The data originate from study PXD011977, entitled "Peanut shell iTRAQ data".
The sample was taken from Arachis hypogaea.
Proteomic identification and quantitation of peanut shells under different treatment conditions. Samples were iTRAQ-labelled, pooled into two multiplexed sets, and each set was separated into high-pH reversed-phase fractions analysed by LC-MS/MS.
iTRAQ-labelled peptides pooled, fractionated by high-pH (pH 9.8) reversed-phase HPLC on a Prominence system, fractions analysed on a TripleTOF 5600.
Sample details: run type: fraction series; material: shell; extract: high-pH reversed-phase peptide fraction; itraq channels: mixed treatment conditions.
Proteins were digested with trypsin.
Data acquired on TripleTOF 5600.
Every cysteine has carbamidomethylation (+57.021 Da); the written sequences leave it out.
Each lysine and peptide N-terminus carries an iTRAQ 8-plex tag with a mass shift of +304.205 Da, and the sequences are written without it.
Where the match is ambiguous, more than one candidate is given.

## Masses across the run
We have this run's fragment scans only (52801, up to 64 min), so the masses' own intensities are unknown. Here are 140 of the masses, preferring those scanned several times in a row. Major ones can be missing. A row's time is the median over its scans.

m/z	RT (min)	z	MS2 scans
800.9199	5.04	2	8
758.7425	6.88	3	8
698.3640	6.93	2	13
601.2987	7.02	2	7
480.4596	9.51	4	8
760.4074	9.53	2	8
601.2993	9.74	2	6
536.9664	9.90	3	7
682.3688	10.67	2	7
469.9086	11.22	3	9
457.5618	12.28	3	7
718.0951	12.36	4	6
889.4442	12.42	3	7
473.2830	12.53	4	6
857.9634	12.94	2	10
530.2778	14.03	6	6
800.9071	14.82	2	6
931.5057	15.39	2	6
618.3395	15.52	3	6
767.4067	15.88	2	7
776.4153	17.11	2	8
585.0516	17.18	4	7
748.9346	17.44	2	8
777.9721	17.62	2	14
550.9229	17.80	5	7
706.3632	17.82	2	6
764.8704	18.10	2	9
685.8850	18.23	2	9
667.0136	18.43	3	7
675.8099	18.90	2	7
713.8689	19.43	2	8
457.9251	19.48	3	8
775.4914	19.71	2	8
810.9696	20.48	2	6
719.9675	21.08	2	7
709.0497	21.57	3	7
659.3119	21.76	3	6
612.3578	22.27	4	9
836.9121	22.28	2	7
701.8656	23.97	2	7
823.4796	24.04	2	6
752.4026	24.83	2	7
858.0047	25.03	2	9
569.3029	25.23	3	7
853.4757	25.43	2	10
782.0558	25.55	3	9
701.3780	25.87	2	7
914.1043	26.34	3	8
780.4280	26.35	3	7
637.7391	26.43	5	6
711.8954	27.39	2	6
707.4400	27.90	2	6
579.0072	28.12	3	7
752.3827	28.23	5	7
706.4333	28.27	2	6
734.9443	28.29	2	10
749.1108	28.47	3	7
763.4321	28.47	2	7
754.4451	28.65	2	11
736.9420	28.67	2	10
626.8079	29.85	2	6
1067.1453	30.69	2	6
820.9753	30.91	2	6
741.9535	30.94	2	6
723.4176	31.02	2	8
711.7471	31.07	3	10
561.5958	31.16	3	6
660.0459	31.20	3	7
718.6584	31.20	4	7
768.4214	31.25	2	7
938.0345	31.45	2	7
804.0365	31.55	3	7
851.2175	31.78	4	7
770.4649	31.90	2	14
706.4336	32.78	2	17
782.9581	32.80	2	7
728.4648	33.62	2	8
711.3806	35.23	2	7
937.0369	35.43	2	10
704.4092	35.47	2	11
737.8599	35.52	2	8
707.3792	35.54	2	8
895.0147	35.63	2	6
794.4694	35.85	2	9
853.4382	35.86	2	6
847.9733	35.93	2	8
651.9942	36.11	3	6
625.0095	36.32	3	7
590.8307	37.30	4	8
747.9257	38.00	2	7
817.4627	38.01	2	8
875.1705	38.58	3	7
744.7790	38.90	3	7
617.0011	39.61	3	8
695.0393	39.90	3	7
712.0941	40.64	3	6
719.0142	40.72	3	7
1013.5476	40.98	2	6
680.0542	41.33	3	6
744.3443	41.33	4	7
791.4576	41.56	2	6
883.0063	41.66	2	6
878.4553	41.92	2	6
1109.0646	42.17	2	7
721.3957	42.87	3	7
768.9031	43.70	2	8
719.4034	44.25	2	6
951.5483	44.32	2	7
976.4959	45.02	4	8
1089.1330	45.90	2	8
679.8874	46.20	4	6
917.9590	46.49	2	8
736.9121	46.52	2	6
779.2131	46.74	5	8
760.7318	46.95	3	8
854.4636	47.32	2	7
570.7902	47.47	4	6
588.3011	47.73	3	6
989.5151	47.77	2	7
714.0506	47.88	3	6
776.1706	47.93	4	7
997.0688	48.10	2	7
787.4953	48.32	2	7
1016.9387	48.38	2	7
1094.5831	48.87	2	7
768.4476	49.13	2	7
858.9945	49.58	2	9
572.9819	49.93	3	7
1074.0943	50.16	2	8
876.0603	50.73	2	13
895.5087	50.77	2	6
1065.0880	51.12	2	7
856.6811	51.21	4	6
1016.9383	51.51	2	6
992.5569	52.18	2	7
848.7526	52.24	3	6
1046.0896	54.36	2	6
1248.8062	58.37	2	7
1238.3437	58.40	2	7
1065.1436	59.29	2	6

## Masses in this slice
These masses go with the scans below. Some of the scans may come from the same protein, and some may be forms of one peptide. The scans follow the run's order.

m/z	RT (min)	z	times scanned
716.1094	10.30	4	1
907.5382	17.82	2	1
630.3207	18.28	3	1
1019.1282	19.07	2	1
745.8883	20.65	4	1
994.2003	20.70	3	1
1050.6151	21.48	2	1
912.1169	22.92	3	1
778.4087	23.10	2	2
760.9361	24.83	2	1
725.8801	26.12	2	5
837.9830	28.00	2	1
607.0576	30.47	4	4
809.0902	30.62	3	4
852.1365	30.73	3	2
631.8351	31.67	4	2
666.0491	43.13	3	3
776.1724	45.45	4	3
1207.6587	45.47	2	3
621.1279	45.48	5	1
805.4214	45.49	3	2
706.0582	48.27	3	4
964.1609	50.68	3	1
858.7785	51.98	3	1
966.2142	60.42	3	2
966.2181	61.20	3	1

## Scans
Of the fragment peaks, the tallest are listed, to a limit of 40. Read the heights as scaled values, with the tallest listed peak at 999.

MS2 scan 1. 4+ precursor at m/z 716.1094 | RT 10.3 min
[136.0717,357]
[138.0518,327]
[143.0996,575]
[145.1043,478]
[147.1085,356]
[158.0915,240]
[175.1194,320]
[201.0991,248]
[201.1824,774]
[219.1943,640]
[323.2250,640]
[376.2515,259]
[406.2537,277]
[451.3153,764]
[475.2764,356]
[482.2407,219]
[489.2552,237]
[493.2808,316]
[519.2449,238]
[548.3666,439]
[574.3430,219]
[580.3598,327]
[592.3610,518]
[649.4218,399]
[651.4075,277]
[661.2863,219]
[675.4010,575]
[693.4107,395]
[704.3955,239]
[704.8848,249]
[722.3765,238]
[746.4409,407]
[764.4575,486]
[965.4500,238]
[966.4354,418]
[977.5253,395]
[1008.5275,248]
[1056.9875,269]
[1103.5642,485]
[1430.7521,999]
Proposed peptide: TSVTATSNAGETYHEEEVAEK
Posterior probability: 90%
From: Root-knot resistance protein (DS421_19g650280, A0A6B9V813)
Assigned peaks: 451.32 -> y1 | 580.36 -> y2 | 651.41 -> y3 | 406.25 -> b1 | 592.36 -> b3 | 693.41 -> b4 | 764.46 -> b5 | 475.28 -> b2-H2O | 574.34 -> b3-H2O | 675.40 -> b4-H2O | 746.44 -> b5-H2O

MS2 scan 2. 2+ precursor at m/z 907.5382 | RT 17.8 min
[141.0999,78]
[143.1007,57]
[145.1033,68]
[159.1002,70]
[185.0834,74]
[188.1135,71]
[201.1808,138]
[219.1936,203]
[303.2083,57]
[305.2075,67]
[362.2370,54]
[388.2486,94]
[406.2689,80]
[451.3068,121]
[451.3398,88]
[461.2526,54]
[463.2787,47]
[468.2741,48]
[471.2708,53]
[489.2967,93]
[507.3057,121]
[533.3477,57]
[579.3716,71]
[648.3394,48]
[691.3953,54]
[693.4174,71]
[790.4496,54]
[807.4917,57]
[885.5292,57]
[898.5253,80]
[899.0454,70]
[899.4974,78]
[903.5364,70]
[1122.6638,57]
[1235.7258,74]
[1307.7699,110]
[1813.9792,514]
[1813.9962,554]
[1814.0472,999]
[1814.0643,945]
Proposed peptide: TTPSVIAFNQK
Posterior probability: 90%
From: Heat shock 70 kDa protein, mitochondrial (Ahy_B10g100794, A0A444WXS0)
Assigned peaks: 579.37 -> y2 | 693.42 -> y3 | 1307.77 -> y9 | 507.31 -> b2 | 691.40 -> b4 | 790.45 -> b5 | 903.54 -> b6 | 489.30 -> b2-H2O | 885.53 -> b6-H2O | 898.53 -> prec-H2O 2+ | 1814.05 -> prec

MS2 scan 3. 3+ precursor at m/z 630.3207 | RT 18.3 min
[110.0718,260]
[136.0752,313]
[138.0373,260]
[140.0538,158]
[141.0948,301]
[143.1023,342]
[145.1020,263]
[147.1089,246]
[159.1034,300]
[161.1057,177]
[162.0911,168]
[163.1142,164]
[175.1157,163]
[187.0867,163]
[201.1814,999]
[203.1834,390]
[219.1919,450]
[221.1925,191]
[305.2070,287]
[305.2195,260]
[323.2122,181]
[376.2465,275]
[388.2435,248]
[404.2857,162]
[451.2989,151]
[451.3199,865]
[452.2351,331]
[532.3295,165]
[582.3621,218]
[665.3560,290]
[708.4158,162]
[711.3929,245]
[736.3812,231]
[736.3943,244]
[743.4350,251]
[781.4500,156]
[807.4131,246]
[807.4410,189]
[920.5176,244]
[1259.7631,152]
Proposed peptide: M[+15.9949]VNAALEEEMK
Posterior probability: 99%
From: Uncharacterized protein (Ahy_B05g076708, A0A444Z3W0)
Assigned peaks: 451.32 -> y1 | 582.36 -> y2 | 711.39 -> y3 | 665.36 -> b3 | 736.39 -> b4 | 807.44 -> b5 | 920.52 -> b6 | 743.44 -> b5-CH4SO

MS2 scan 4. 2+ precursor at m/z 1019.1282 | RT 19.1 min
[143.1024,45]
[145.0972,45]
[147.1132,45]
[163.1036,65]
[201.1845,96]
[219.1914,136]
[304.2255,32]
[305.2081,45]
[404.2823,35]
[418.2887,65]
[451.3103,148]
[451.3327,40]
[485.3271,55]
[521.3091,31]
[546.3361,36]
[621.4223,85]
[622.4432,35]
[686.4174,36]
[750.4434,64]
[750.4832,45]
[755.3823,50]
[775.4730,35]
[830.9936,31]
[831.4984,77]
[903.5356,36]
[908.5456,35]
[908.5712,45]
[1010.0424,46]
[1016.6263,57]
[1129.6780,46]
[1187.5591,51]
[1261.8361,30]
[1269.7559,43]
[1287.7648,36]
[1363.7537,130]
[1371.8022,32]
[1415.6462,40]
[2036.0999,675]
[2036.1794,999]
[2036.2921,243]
Proposed peptide: LQTQQILGTPTTK
Posterior probability: 90%
From: Trafficking protein particle complex subunit (Ahy_A03g011599, A0A445DR71)
Assigned peaks: 451.31 -> y1 | 750.48 -> y4 | 908.55 -> y6 | 418.29 -> b1 | 775.47 -> b4 | 903.54 -> b5 | 1016.63 -> b6 | 1129.68 -> b7 | 1287.76 -> b9 | 1269.76 -> b9-H2O

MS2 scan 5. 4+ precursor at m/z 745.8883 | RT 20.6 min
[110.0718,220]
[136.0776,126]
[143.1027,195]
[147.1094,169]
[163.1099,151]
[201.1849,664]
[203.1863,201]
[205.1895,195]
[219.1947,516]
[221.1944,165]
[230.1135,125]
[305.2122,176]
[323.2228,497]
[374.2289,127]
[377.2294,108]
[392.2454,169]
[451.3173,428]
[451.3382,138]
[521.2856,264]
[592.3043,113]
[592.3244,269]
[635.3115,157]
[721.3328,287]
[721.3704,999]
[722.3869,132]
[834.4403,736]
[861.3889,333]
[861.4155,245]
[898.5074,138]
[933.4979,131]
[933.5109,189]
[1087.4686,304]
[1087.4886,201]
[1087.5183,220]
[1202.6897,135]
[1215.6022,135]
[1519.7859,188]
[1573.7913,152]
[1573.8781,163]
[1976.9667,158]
Proposed peptide: SEAELVATQLDKPEPEEETTR
Posterior probability: 99%
From: Root-knot resistance protein (DS421_19g650280, A0A6B9V813)
Assigned peaks: 635.31 -> y5 | 861.39 -> y7 | 1087.49 -> y9 | 1519.79 -> y10 | 392.25 -> b1 | 521.29 -> b2 | 592.32 -> b3 | 721.37 -> b4 | 834.44 -> b5 | 933.51 -> b6 | 305.21 -> whole tag

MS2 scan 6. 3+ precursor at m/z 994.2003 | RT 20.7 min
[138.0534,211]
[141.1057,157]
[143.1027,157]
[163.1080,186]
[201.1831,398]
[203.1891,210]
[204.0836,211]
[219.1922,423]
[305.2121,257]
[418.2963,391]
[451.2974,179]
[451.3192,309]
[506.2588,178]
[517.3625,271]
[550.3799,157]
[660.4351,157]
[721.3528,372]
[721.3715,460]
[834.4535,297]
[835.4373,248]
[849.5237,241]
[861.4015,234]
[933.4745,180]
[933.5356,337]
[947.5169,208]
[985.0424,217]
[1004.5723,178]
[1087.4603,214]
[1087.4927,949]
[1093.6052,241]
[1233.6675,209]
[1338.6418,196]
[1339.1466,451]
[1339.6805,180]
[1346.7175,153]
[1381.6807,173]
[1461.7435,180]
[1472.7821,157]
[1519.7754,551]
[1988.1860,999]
Same neutral mass as scan 5, in a different charge state and at about the same time. The peaks in common include scan 5's b4, b5, y7, y9 and y10.
Proposed peptide: SEAELVATQLDKPEPEEETTR
Posterior probability: 90%
From: Root-knot resistance protein (DS421_19g650280, A0A6B9V813)
Assigned peaks: 506.26 -> y4 | 861.40 -> y7 | 1087.49 -> y9 | 1519.78 -> y10 | 721.37 -> b4 | 834.45 -> b5 | 933.54 -> b6 | 1004.57 -> b7 | 1233.67 -> b9 | 305.21 -> whole tag

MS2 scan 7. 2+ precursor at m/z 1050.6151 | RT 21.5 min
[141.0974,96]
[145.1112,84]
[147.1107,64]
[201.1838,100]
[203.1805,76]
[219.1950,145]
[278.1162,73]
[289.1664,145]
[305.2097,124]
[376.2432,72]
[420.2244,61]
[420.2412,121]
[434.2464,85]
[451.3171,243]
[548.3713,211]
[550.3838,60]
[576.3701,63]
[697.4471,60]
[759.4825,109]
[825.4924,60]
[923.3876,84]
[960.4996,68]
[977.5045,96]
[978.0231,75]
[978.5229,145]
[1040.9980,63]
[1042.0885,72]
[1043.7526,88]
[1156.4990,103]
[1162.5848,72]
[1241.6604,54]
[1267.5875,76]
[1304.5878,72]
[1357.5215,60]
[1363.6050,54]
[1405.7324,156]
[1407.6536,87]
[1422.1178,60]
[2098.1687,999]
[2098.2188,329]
Proposed peptide: ASLSSNNPSLQFVK
Posterior probability: 99%
From: NAD(P)-binding domain-containing protein (Ahy_B03g062087, A0A444ZTA5)
Assigned peaks: 451.32 -> y1 | 550.38 -> y2 | 697.45 -> y3 | 376.24 -> b1 | 576.37 -> b3 | 978.52 -> b7 | 1162.58 -> b9 | 960.50 -> b7-H2O | 548.37 -> a3 | 1042.09 -> prec-NH3 2+ | 305.21 -> whole tag

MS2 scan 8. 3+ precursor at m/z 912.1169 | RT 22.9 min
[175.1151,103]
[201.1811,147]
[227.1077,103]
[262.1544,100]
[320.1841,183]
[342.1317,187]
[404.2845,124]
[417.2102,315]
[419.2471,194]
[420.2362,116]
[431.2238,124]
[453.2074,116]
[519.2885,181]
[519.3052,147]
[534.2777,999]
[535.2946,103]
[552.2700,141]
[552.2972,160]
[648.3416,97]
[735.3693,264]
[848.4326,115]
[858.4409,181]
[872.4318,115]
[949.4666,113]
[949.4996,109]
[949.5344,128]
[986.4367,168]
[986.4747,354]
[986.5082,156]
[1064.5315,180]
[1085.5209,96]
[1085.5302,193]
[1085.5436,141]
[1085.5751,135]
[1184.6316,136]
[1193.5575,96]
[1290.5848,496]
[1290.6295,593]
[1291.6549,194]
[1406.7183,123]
Proposed peptide: NDPPSGNVVMEPEDTLSEGSISR
Posterior probability: 99%
From: NAD(P)-binding domain-containing protein (Ahy_B03g062087, A0A444ZTA5)
Assigned peaks: 262.15 -> y2 | 519.29 -> y5 | 648.34 -> y6 | 735.37 -> y7 | 848.43 -> y8 | 949.50 -> y9 | 1064.53 -> y10 | 1193.56 -> y11 | 1290.63 -> y12 | 534.28 -> b2 | 872.43 -> b6 | 986.47 -> b7 | 1085.54 -> b8 | 1184.63 -> b9 | 342.13 -> int. PED | 453.21 -> int. PPSGN

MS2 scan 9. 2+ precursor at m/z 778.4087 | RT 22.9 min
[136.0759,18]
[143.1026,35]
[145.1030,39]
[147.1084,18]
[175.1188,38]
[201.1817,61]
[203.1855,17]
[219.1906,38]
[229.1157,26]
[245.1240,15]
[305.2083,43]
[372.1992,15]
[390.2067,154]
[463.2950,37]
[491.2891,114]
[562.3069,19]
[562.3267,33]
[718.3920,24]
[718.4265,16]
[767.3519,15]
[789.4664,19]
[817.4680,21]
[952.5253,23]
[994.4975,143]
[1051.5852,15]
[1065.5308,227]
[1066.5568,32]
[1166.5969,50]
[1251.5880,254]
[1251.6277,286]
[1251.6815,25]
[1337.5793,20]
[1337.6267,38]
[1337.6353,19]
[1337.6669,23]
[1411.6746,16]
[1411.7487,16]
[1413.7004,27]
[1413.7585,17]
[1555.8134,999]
Proposed peptide: WAGGLYVDQSR
Posterior probability: 99%
From: Amine oxidase (Ahy_A01g000871, A0A445ELD2)
Assigned peaks: 175.12 -> y1 | 390.21 -> y3 | 994.50 -> y9 | 1065.53 -> y10 | 491.29 -> b1 | 562.33 -> b2 | 789.47 -> b5 | 952.53 -> b6 | 1051.59 -> b7 | 1166.60 -> b8 | 245.12 -> y2-NH3 | 372.20 -> y3-H2O | 463.30 -> a1 | 1555.81 -> prec | 136.08 -> immonium Y

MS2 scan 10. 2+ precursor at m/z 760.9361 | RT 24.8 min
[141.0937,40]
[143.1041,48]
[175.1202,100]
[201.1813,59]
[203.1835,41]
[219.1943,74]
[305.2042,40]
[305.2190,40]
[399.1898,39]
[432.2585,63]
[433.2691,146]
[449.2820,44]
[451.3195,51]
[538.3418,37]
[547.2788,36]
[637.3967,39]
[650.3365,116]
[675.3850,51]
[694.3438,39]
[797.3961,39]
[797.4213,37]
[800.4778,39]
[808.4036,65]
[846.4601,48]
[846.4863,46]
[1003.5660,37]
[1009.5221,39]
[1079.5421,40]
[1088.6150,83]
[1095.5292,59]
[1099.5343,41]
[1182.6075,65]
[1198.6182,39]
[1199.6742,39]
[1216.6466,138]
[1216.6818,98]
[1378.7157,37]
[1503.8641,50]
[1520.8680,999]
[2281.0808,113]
Proposed peptide: QLETGGLVIMR
Posterior probability: 90%
From: J domain-containing protein (Ahy_A05g024565, A0A445D6P8)
Assigned peaks: 175.12 -> y1 | 846.49 -> y8 | 1088.62 -> y10 | 433.27 -> b1 | 675.39 -> b3 | 1003.57 -> b7 | 1520.87 -> prec

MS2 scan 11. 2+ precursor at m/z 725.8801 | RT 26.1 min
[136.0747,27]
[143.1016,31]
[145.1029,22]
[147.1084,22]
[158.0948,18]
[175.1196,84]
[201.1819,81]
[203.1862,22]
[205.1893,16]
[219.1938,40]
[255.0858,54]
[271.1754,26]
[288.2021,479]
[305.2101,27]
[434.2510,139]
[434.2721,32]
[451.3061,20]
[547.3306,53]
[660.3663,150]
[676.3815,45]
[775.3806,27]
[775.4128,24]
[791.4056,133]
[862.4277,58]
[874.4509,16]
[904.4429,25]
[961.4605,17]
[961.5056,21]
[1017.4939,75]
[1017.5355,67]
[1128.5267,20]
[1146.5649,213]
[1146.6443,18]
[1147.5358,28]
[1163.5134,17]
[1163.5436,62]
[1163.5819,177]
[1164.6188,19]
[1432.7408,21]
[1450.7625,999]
Proposed peptide: EIEDAVSDLR
Posterior probability: 99%
From: Heat shock 70 kDa protein, mitochondrial (Ahy_B10g100794, A0A444WXS0)
Assigned peaks: 175.12 -> y1 | 288.20 -> y2 | 660.37 -> y6 | 775.38 -> y7 | 904.44 -> y8 | 1017.54 -> y9 | 434.25 -> b1 | 547.33 -> b2 | 676.38 -> b3 | 791.41 -> b4 | 961.51 -> b6 | 1163.58 -> b8 | 158.09 -> y1-NH3 | 271.18 -> y2-NH3 | 1450.76 -> prec | 305.21 -> whole tag

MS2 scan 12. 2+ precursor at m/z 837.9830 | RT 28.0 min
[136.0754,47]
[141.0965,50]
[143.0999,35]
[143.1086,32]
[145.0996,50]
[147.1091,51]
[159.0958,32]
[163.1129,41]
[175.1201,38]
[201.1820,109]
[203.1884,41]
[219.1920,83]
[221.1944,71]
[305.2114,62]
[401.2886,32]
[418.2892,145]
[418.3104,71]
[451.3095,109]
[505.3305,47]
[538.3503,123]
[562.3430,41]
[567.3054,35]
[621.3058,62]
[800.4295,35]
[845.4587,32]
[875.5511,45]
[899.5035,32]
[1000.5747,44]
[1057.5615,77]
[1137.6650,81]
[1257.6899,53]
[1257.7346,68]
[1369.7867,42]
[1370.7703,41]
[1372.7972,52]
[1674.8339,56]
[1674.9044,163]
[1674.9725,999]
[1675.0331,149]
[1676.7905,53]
Proposed peptide: ISGITVFDSK
Posterior probability: 99%
From: Trafficking protein particle complex subunit (Ahy_A03g011599, A0A445DR71)
Assigned peaks: 451.31 -> y1 | 538.35 -> y2 | 899.50 -> y5 | 1000.57 -> y6 | 1257.69 -> y9 | 418.29 -> b1 | 505.33 -> b2 | 562.34 -> b3 | 875.55 -> b6 | 1137.67 -> b8 | 1674.97 -> prec | 305.21 -> whole tag

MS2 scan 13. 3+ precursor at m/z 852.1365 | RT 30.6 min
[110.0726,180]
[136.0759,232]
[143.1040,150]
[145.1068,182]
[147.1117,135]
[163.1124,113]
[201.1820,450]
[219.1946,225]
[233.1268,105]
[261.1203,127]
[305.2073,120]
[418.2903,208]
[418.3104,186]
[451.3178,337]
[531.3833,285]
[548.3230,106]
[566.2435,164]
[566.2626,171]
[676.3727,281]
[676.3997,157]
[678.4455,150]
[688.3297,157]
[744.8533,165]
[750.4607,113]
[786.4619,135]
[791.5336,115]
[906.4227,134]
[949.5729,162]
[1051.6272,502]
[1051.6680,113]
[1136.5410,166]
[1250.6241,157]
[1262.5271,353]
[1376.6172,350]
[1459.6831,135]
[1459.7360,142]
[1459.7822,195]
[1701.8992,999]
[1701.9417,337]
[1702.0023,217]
Proposed peptide: LIPGTTAHPLLTEDDYPQIR
Posterior probability: 90%
From: Amine oxidase (Ahy_A01g000871, A0A445ELD2)
Assigned peaks: 676.37 -> y5 | 906.42 -> y7 | 1459.74 -> y12 | 418.29 -> b1 | 531.38 -> b2 | 548.32 -> b8 2+ | 110.07 -> immonium H | 136.08 -> immonium Y

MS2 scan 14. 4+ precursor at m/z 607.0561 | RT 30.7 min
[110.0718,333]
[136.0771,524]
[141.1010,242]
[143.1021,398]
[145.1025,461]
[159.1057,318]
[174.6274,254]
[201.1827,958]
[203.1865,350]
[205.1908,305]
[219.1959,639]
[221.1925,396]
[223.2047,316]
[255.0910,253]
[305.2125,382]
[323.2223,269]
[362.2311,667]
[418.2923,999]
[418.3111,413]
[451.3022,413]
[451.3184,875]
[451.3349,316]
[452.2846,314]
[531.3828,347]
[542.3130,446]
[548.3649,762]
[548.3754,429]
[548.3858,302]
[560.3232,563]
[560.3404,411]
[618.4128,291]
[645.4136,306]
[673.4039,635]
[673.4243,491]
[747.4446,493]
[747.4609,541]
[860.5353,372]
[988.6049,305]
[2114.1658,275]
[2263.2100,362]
Proposed peptide: LLSELQSEDENDAEPK
Posterior probability: 99%
From: K Homology domain-containing protein (Ahy_A09g042730, A0A444XRP0)
Assigned peaks: 451.32 -> y1 | 548.38 -> y2 | 418.29 -> b1 | 531.38 -> b2 | 618.41 -> b3 | 747.46 -> b4 | 860.54 -> b5 | 988.60 -> b6 | 305.21 -> whole tag

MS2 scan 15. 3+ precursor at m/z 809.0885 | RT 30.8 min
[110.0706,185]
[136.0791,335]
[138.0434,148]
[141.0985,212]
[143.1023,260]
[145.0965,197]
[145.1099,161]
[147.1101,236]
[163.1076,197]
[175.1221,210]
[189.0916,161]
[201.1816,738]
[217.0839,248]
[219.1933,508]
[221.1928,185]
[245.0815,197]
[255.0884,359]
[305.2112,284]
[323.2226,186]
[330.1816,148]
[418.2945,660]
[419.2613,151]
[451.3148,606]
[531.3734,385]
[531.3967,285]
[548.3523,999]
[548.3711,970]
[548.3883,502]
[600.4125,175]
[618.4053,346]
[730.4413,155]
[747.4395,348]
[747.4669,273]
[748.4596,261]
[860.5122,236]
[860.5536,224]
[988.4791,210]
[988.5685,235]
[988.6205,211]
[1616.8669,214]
The same neutral mass as scan 14, in a different charge state and at about the same time. Shared peaks include that scan's b1, b2, b3, b4, b5, y1 and y2.
Proposed peptide: LLSELQSEDENDAEPK
Posterior probability: 99%
From: K Homology domain-containing protein (Ahy_A09g042730, A0A444XRP0)
Assigned peaks: 451.31 -> y1 | 548.37 -> y2 | 748.46 -> y4 | 418.29 -> b1 | 531.37 -> b2 | 618.41 -> b3 | 747.47 -> b4 | 860.55 -> b5 | 730.44 -> y4-H2O | 600.41 -> b3-H2O | 305.21 -> whole tag

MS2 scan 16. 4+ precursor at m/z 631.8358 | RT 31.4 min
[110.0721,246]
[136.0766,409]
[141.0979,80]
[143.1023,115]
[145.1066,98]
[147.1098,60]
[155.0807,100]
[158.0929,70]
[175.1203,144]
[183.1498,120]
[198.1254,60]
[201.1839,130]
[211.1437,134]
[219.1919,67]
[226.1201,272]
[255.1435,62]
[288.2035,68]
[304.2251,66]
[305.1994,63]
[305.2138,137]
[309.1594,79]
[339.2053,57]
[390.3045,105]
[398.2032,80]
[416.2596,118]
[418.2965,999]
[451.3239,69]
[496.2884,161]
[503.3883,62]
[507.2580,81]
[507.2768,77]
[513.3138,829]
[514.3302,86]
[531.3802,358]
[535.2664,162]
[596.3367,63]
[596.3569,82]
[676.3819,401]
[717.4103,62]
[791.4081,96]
Proposed peptide: LIPGATAHPLLTEDDYPQIR
Posterior probability: 90%
From: a variant or close relative of Amine oxidase (Ahy_A01g000871, A0A445ELD2)
Assigned peaks: 175.12 -> y1 | 288.20 -> y2 | 416.26 -> y3 | 513.31 -> y4 | 676.38 -> y5 | 791.41 -> y6 | 418.30 -> b1 | 531.38 -> b2 | 158.09 -> y1-NH3 | 496.29 -> y4-NH3 | 390.30 -> a1 | 503.39 -> a2 | 155.08 -> int. PG | 183.15 -> int. IP-CO | 198.13 -> int. PQ-CO | 211.14 -> int. IP | 226.12 -> int. PQ | 339.21 -> int. PQI | 398.20 -> int. PGATA | 535.27 -> int. PGATAH | 110.07 -> immonium H | 136.08 -> immonium Y | 305.21 -> whole tag

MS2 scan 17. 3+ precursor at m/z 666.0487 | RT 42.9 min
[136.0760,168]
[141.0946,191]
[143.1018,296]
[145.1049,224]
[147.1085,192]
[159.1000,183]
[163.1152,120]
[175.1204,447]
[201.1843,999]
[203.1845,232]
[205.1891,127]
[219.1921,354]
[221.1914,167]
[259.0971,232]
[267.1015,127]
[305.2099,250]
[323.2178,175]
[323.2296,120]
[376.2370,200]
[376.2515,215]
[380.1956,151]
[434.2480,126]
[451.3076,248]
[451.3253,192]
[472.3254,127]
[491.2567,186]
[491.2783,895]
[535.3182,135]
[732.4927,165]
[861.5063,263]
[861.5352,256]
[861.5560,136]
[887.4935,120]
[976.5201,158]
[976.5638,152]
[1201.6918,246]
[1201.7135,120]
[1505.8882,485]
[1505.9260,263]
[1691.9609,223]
Proposed peptide: ADPKDEFLALLR
Posterior probability: 99%
From: Annexin (Ahy_A07g035392, A0A445CDT0)
Assigned peaks: 175.12 -> y1 | 472.33 -> y4 | 861.51 -> y7 | 976.56 -> y8 | 1505.89 -> y10 | 376.25 -> b1 | 491.28 -> b2 | 1691.96 -> b10-NH3

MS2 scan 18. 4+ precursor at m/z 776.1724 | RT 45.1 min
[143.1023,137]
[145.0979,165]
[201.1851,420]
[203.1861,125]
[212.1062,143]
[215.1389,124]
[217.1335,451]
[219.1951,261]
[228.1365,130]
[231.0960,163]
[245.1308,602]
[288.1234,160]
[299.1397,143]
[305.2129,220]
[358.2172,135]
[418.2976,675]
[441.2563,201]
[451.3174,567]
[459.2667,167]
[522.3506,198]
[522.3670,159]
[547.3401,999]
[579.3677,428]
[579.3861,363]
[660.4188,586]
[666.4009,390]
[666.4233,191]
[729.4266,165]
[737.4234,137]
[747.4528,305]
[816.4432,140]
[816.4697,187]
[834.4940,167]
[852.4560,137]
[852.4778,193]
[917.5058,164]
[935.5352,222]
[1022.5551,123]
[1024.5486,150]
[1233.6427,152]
Proposed peptide: IELSSTSQTEINLPFITADASGAK
Posterior probability: 99%
From: Heat shock 70 kDa protein, mitochondrial (Ahy_B10g100794, A0A444WXS0)
Assigned peaks: 451.32 -> y1 | 522.35 -> y2 | 579.37 -> y3 | 666.40 -> y4 | 852.48 -> y6 | 1024.55 -> y8 | 418.30 -> b1 | 547.34 -> b2 | 660.42 -> b3 | 747.45 -> b4 | 834.49 -> b5 | 935.54 -> b6 | 1022.56 -> b7 | 917.51 -> y15-NH3 2+ | 816.47 -> b5-H2O | 1233.64 -> b9-H2O | 215.14 -> int. IT | 231.10 -> int. TE | 305.21 -> whole tag

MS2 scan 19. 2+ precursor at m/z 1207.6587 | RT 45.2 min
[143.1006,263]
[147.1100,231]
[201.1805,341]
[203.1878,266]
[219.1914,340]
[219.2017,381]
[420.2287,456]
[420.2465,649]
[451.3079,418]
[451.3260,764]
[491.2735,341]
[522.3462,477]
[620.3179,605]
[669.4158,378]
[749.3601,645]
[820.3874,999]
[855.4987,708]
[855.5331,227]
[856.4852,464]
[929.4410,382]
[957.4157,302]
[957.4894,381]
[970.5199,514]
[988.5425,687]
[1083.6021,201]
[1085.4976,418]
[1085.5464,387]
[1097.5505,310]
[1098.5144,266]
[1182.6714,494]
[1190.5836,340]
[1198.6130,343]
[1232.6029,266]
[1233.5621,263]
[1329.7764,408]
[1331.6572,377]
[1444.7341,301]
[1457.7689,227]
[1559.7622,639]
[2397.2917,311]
Proposed peptide: DAEEAHQFVLDWFAK
Posterior probability: 99%
From: Dienelactone hydrolase domain-containing protein (Ahy_B01g055833, A0A445AXA6)
Assigned peaks: 451.33 -> y1 | 522.35 -> y2 | 669.42 -> y3 | 855.50 -> y4 | 970.52 -> y5 | 1083.60 -> y6 | 1182.67 -> y7 | 1329.78 -> y8 | 420.25 -> b1 | 491.27 -> b2 | 620.32 -> b3 | 749.36 -> b4 | 820.39 -> b5 | 1085.50 -> b7 | 1232.60 -> b8 | 1331.66 -> b9 | 1444.73 -> b10 | 1559.76 -> b11 | 1198.61 -> prec-H2O 2+

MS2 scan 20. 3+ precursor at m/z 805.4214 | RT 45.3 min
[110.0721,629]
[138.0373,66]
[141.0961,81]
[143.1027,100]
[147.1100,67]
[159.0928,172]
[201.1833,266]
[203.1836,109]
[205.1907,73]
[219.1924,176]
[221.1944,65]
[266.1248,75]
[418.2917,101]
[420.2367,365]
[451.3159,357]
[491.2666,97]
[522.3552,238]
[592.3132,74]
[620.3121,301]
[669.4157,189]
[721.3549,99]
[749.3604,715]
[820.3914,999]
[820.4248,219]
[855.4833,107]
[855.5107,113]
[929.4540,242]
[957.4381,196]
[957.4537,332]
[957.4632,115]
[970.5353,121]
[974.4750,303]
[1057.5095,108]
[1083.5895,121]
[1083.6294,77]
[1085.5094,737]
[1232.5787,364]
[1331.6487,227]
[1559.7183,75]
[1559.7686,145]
Same neutral mass as scan 19, at another charge and at about the same time. The peaks in common include scan 19's b8, b9, b11, y1, y2, y3, y4 and y5.
Proposed peptide: DAEEAHQFVLDWFAK
Posterior probability: 99%
From: Dienelactone hydrolase domain-containing protein (Ahy_B01g055833, A0A445AXA6)
Assigned peaks: 451.32 -> y1 | 522.36 -> y2 | 669.42 -> y3 | 855.51 -> y4 | 970.54 -> y5 | 1083.63 -> y6 | 420.24 -> b1 | 620.31 -> b3 | 749.36 -> b4 | 820.39 -> b5 | 957.45 -> b6 | 1085.51 -> b7 | 1232.58 -> b8 | 1331.65 -> b9 | 1559.77 -> b11 | 592.31 -> a3 | 929.45 -> a6 | 266.12 -> int. HQ | 110.07 -> immonium H | 159.09 -> immonium W

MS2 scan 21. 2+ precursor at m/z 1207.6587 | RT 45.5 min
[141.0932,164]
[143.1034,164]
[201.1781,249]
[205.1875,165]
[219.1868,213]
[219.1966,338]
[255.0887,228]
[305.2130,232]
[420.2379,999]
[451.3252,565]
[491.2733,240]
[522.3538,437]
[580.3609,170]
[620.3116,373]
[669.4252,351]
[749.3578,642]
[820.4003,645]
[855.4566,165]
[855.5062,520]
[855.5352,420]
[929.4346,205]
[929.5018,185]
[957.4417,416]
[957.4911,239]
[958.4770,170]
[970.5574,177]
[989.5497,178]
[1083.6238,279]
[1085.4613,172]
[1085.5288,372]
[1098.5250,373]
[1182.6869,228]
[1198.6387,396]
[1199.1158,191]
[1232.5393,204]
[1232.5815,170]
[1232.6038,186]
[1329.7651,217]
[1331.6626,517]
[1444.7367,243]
The same precursor as scan 19 and at about the same time. Recurring here: scan 19's b10, y1, y2, y3, y4, y6, y7 and y8.
Proposed peptide: DAEEAHQFVLDWFAK
Posterior probability: 99%
From: Dienelactone hydrolase domain-containing protein (Ahy_B01g055833, A0A445AXA6)
Assigned peaks: 451.33 -> y1 | 522.35 -> y2 | 669.43 -> y3 | 855.51 -> y4 | 1083.62 -> y6 | 1182.69 -> y7 | 1329.77 -> y8 | 420.24 -> b1 | 491.27 -> b2 | 620.31 -> b3 | 749.36 -> b4 | 820.40 -> b5 | 957.44 -> b6 | 1085.53 -> b7 | 1232.58 -> b8 | 1331.66 -> b9 | 1444.74 -> b10 | 1198.64 -> prec-H2O 2+ | 1199.12 -> prec-NH3 2+ | 305.21 -> whole tag

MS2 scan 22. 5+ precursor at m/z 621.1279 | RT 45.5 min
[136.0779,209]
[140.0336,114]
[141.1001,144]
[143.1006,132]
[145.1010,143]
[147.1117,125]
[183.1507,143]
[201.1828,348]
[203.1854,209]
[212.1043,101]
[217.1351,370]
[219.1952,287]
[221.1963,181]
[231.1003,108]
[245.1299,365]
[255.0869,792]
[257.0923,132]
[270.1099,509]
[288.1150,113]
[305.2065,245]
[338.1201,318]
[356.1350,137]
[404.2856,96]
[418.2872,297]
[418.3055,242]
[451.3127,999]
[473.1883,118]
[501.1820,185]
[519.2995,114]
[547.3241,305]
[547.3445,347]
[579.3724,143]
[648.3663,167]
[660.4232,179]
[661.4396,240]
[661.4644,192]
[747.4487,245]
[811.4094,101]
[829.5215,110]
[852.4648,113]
The same neutral mass as scan 18, in a different charge state and at about the same time. Recurring here: that scan's b1, b2, b3, b4, y1, y3 and y6.
Proposed peptide: IELSSTSQTEINLPFITADASGAK
Posterior probability: 90%
From: Heat shock 70 kDa protein, mitochondrial (Ahy_B10g100794, A0A444WXS0)
Assigned peaks: 451.31 -> y1 | 579.37 -> y3 | 852.46 -> y6 | 418.29 -> b1 | 547.34 -> b2 | 660.42 -> b3 | 747.45 -> b4 | 288.12 -> int. TAD

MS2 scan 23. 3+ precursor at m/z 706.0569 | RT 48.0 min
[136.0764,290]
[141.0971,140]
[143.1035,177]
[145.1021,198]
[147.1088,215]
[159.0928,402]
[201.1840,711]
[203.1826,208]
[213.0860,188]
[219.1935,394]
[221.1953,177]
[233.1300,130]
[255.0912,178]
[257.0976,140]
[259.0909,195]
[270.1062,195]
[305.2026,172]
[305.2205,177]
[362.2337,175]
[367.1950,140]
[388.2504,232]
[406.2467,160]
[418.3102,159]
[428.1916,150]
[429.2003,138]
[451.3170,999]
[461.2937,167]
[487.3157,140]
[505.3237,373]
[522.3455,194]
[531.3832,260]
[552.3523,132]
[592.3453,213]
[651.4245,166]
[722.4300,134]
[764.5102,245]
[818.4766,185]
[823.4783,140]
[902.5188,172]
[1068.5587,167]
Proposed peptide: ILYEMGGVAENIAK
Posterior probability: 90%
From: Uncharacterized protein (Ahy_A06g028441, A0A445CR10)
Assigned peaks: 451.32 -> y1 | 522.35 -> y2 | 531.38 -> b2 | 823.48 -> b4 | 1068.56 -> b7 | 505.32 -> y2-NH3 | 136.08 -> immonium Y

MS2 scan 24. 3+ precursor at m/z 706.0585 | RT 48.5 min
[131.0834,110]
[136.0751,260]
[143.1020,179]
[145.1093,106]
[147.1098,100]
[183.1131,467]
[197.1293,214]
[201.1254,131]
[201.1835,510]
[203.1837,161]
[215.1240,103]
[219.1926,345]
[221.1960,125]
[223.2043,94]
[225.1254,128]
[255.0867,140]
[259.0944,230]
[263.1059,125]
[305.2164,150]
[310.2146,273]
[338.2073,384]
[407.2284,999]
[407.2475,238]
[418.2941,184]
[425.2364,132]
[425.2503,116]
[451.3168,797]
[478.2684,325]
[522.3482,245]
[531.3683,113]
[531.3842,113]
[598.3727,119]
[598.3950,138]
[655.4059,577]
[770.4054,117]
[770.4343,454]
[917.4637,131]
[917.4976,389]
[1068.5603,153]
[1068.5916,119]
Same precursor as scan 23 and at about the same time. The peaks in common include that scan's b2, b7, y1 and y2.
Proposed peptide: ILYEMGGVAENIAK
Posterior probability: 90%
From: Uncharacterized protein (Ahy_A06g028441, A0A445CR10)
Assigned peaks: 451.32 -> y1 | 522.35 -> y2 | 418.29 -> b1 | 531.38 -> b2 | 1068.56 -> b7 | 136.08 -> immonium Y

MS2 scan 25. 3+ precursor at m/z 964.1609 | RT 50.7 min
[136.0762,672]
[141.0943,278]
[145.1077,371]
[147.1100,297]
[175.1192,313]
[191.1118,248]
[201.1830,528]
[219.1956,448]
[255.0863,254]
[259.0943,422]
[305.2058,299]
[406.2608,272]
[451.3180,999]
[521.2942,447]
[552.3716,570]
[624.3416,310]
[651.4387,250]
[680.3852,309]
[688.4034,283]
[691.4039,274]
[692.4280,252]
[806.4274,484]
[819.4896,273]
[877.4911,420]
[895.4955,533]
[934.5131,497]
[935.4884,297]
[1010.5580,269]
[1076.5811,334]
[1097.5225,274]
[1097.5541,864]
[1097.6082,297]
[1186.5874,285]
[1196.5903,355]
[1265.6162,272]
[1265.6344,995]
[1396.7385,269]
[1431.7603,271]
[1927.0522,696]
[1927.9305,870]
Proposed peptide: TWVQDYVSLYYASDNEVTK at M+1
Posterior probability: 90%
From: Lipoxygenase (DS421_19g647410, A0A6B9V5K7)
Assigned peaks: 451.32 -> y1 | 552.37 -> y2 | 651.44 -> y3 | 406.26 -> b1 | 691.40 -> b3 | 1097.55 -> b6 | 1396.74 -> b9 | 877.49 -> y5-NH3 | 1265.63 -> b8-H2O | 136.08 -> immonium Y

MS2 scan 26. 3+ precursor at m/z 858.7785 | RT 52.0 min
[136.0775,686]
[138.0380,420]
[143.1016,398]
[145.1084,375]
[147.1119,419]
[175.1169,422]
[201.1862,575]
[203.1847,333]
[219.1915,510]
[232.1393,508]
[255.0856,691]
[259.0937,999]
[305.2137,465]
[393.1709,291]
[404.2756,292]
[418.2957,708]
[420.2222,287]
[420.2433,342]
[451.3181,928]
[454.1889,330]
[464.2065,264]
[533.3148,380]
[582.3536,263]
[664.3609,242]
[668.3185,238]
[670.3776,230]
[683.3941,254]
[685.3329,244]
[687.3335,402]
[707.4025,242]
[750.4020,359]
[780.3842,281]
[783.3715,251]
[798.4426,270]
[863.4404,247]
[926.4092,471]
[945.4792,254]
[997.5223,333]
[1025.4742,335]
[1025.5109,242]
Proposed peptide: DIMDM[+15.9949]VLVTQYFDTMK
Posterior probability: 95%
From: Band 7 domain-containing protein (Ahy_A04g017727, A0A445DBZ0)
Assigned peaks: 451.32 -> y1 | 582.35 -> y2 | 683.39 -> y3 | 798.44 -> y4 | 420.24 -> b1 | 533.31 -> b2 | 664.36 -> b3 | 926.41 -> b5 | 1025.51 -> b6 | 136.08 -> immonium Y | 305.21 -> whole tag

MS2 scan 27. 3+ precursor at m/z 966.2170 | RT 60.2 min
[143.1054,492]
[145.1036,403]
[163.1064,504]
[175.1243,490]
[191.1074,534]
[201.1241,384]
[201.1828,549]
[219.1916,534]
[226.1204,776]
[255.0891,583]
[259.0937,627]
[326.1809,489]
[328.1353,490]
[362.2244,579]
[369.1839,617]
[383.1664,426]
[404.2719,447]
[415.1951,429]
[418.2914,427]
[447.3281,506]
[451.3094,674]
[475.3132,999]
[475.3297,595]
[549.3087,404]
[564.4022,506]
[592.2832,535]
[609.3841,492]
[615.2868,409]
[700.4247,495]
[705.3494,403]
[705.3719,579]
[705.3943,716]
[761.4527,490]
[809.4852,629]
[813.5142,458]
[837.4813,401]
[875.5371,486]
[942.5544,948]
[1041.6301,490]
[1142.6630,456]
Proposed peptide: GLPQIEVTFDIDAN[+0.9840]GIVTVSAK
Posterior probability: 45%
Could also be: GLPQIEVTFDIDANGIVTVSAK at M+1 (45%)
The 1 Da shift has two readings: isotope or deamidation.
From: Heat shock 70 kDa protein, mitochondrial (Ahy_B10g100794, A0A444WXS0)
Assigned peaks for the first candidate: 451.31 -> y1 | 609.38 -> y3 | 809.49 -> y5 | 475.31 -> b2 | 700.42 -> b4 | 813.51 -> b5 | 942.55 -> b6 | 1041.63 -> b7 | 1142.66 -> b8 | 447.33 -> a2

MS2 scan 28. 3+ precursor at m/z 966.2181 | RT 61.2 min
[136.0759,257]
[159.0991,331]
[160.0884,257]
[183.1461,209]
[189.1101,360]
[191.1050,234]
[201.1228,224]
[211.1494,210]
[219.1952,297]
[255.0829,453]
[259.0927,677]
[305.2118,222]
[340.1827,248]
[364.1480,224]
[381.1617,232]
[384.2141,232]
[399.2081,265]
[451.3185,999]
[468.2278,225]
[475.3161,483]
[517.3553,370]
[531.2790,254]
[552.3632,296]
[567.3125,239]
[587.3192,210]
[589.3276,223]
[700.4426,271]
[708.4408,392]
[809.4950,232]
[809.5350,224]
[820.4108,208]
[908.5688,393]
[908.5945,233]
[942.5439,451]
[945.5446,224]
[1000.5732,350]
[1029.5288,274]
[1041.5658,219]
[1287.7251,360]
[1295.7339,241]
Proposed peptide: GLPQIEVTFDIDANGIVTVSAK at M+1
Posterior probability: 45%
Could also be: GLPQIEVTFDIDAN[+0.9840]GIVTVSAK (40%); something unlisted (15%)
The 1 Da shift has two readings: isotope or deamidation.
From: Heat shock 70 kDa protein, mitochondrial (Ahy_B10g100794, A0A444WXS0)
Assigned peaks for the first candidate: 451.32 -> y1 | 809.50 -> y5 | 908.57 -> y6 | 475.32 -> b2 | 700.44 -> b4 | 942.54 -> b6 | 364.15 -> int. TFD | 567.31 -> int. PQIEV | 305.21 -> whole tag

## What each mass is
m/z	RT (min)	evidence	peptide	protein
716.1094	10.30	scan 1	TSVTATSNAGETYHEEEVAEK	Root-knot resistance protein (A0A6B9V813)
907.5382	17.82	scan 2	TTPSVIAFNQK	Heat shock 70 kDa protein, mitochondrial (A0A444WXS0)
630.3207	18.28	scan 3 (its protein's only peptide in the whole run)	M[+15.9949]VNAALEEEMK	Uncharacterized protein (A0A444Z3W0) (rests on one peptide)
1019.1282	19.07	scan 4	LQTQQILGTPTTK	Trafficking protein particle complex subunit (A0A445DR71)
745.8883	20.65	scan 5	SEAELVATQLDKPEPEEETTR	Root-knot resistance protein (A0A6B9V813)
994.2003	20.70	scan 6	SEAELVATQLDKPEPEEETTR	Root-knot resistance protein (A0A6B9V813)
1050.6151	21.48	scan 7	ASLSSNNPSLQFVK	NAD(P)-binding domain-containing protein (A0A444ZTA5)
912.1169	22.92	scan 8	NDPPSGNVVMEPEDTLSEGSISR	NAD(P)-binding domain-containing protein (A0A444ZTA5)
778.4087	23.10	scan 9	WAGGLYVDQSR	Amine oxidase (A0A445ELD2)
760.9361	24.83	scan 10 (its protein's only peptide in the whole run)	QLETGGLVIMR	J domain-containing protein (A0A445D6P8) (rests on one peptide)
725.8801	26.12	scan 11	EIEDAVSDLR	Heat shock 70 kDa protein, mitochondrial (A0A444WXS0)
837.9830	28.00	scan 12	ISGITVFDSK	Trafficking protein particle complex subunit (A0A445DR71)
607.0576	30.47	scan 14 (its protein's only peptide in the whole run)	LLSELQSEDENDAEPK	K Homology domain-containing protein (A0A444XRP0) (rests on one peptide)
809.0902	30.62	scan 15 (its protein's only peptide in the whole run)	LLSELQSEDENDAEPK	K Homology domain-containing protein (A0A444XRP0) (rests on one peptide)
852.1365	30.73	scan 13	LIPGTTAHPLLTEDDYPQIR	Amine oxidase (A0A445ELD2)
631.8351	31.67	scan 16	LIPGATAHPLLTEDDYPQIR	a variant or close relative of Amine oxidase (A0A445ELD2)
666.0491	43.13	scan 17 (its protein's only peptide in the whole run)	ADPKDEFLALLR	Annexin (A0A445CDT0) (rests on one peptide)
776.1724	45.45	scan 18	IELSSTSQTEINLPFITADASGAK	Heat shock 70 kDa protein, mitochondrial (A0A444WXS0)
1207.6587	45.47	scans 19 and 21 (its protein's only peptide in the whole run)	DAEEAHQFVLDWFAK	Dienelactone hydrolase domain-containing protein (A0A445AXA6) (rests on one peptide)
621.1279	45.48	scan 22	IELSSTSQTEINLPFITADASGAK	Heat shock 70 kDa protein, mitochondrial (A0A444WXS0)
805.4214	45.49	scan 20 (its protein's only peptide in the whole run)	DAEEAHQFVLDWFAK	Dienelactone hydrolase domain-containing protein (A0A445AXA6) (rests on one peptide)
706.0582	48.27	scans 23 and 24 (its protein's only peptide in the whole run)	ILYEMGGVAENIAK	Uncharacterized protein (A0A445CR10) (rests on one peptide)
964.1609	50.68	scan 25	TWVQDYVSLYYASDNEVTK at M+1	Lipoxygenase (A0A6B9V5K7)
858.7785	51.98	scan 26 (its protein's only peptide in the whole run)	DIMDM[+15.9949]VLVTQYFDTMK	Band 7 domain-containing protein (A0A445DBZ0) (rests on one peptide)
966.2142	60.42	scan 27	GLPQIEVTFDIDAN[+0.9840]GIVTVSAK (uncertain)	Heat shock 70 kDa protein, mitochondrial (A0A444WXS0)
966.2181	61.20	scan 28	GLPQIEVTFDIDANGIVTVSAK at M+1 (uncertain)	Heat shock 70 kDa protein, mitochondrial (A0A444WXS0)

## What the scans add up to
- Scans 1, 5 and 6: 2 peptides of Root-knot resistance protein (DS421_19g650280, A0A6B9V813). These scans cover residues 260-280 and 532-552 of its 758 residues.
- Scans 2, 11, 18, 22, 27 and 28: 4 peptides of Heat shock 70 kDa protein, mitochondrial (Ahy_B10g100794, A0A444WXS0). These scans cover residues 86-96, 316-339, 513-534 and 609-618 of its 676 residues.
- Scans 4 and 12: 2 peptides of Trafficking protein particle complex subunit (Ahy_A03g011599, A0A445DR71). These scans cover residues 349-361 and 448-457 of its 475 residues.
- Scans 7 and 8: 2 peptides of NAD(P)-binding domain-containing protein (Ahy_B03g062087, A0A444ZTA5). These scans cover residues 91-104 and 221-243 of its 284 residues.
- Scans 9, 13 and 16: 3 peptides of Amine oxidase (Ahy_A01g000871, A0A445ELD2) or of its close relatives.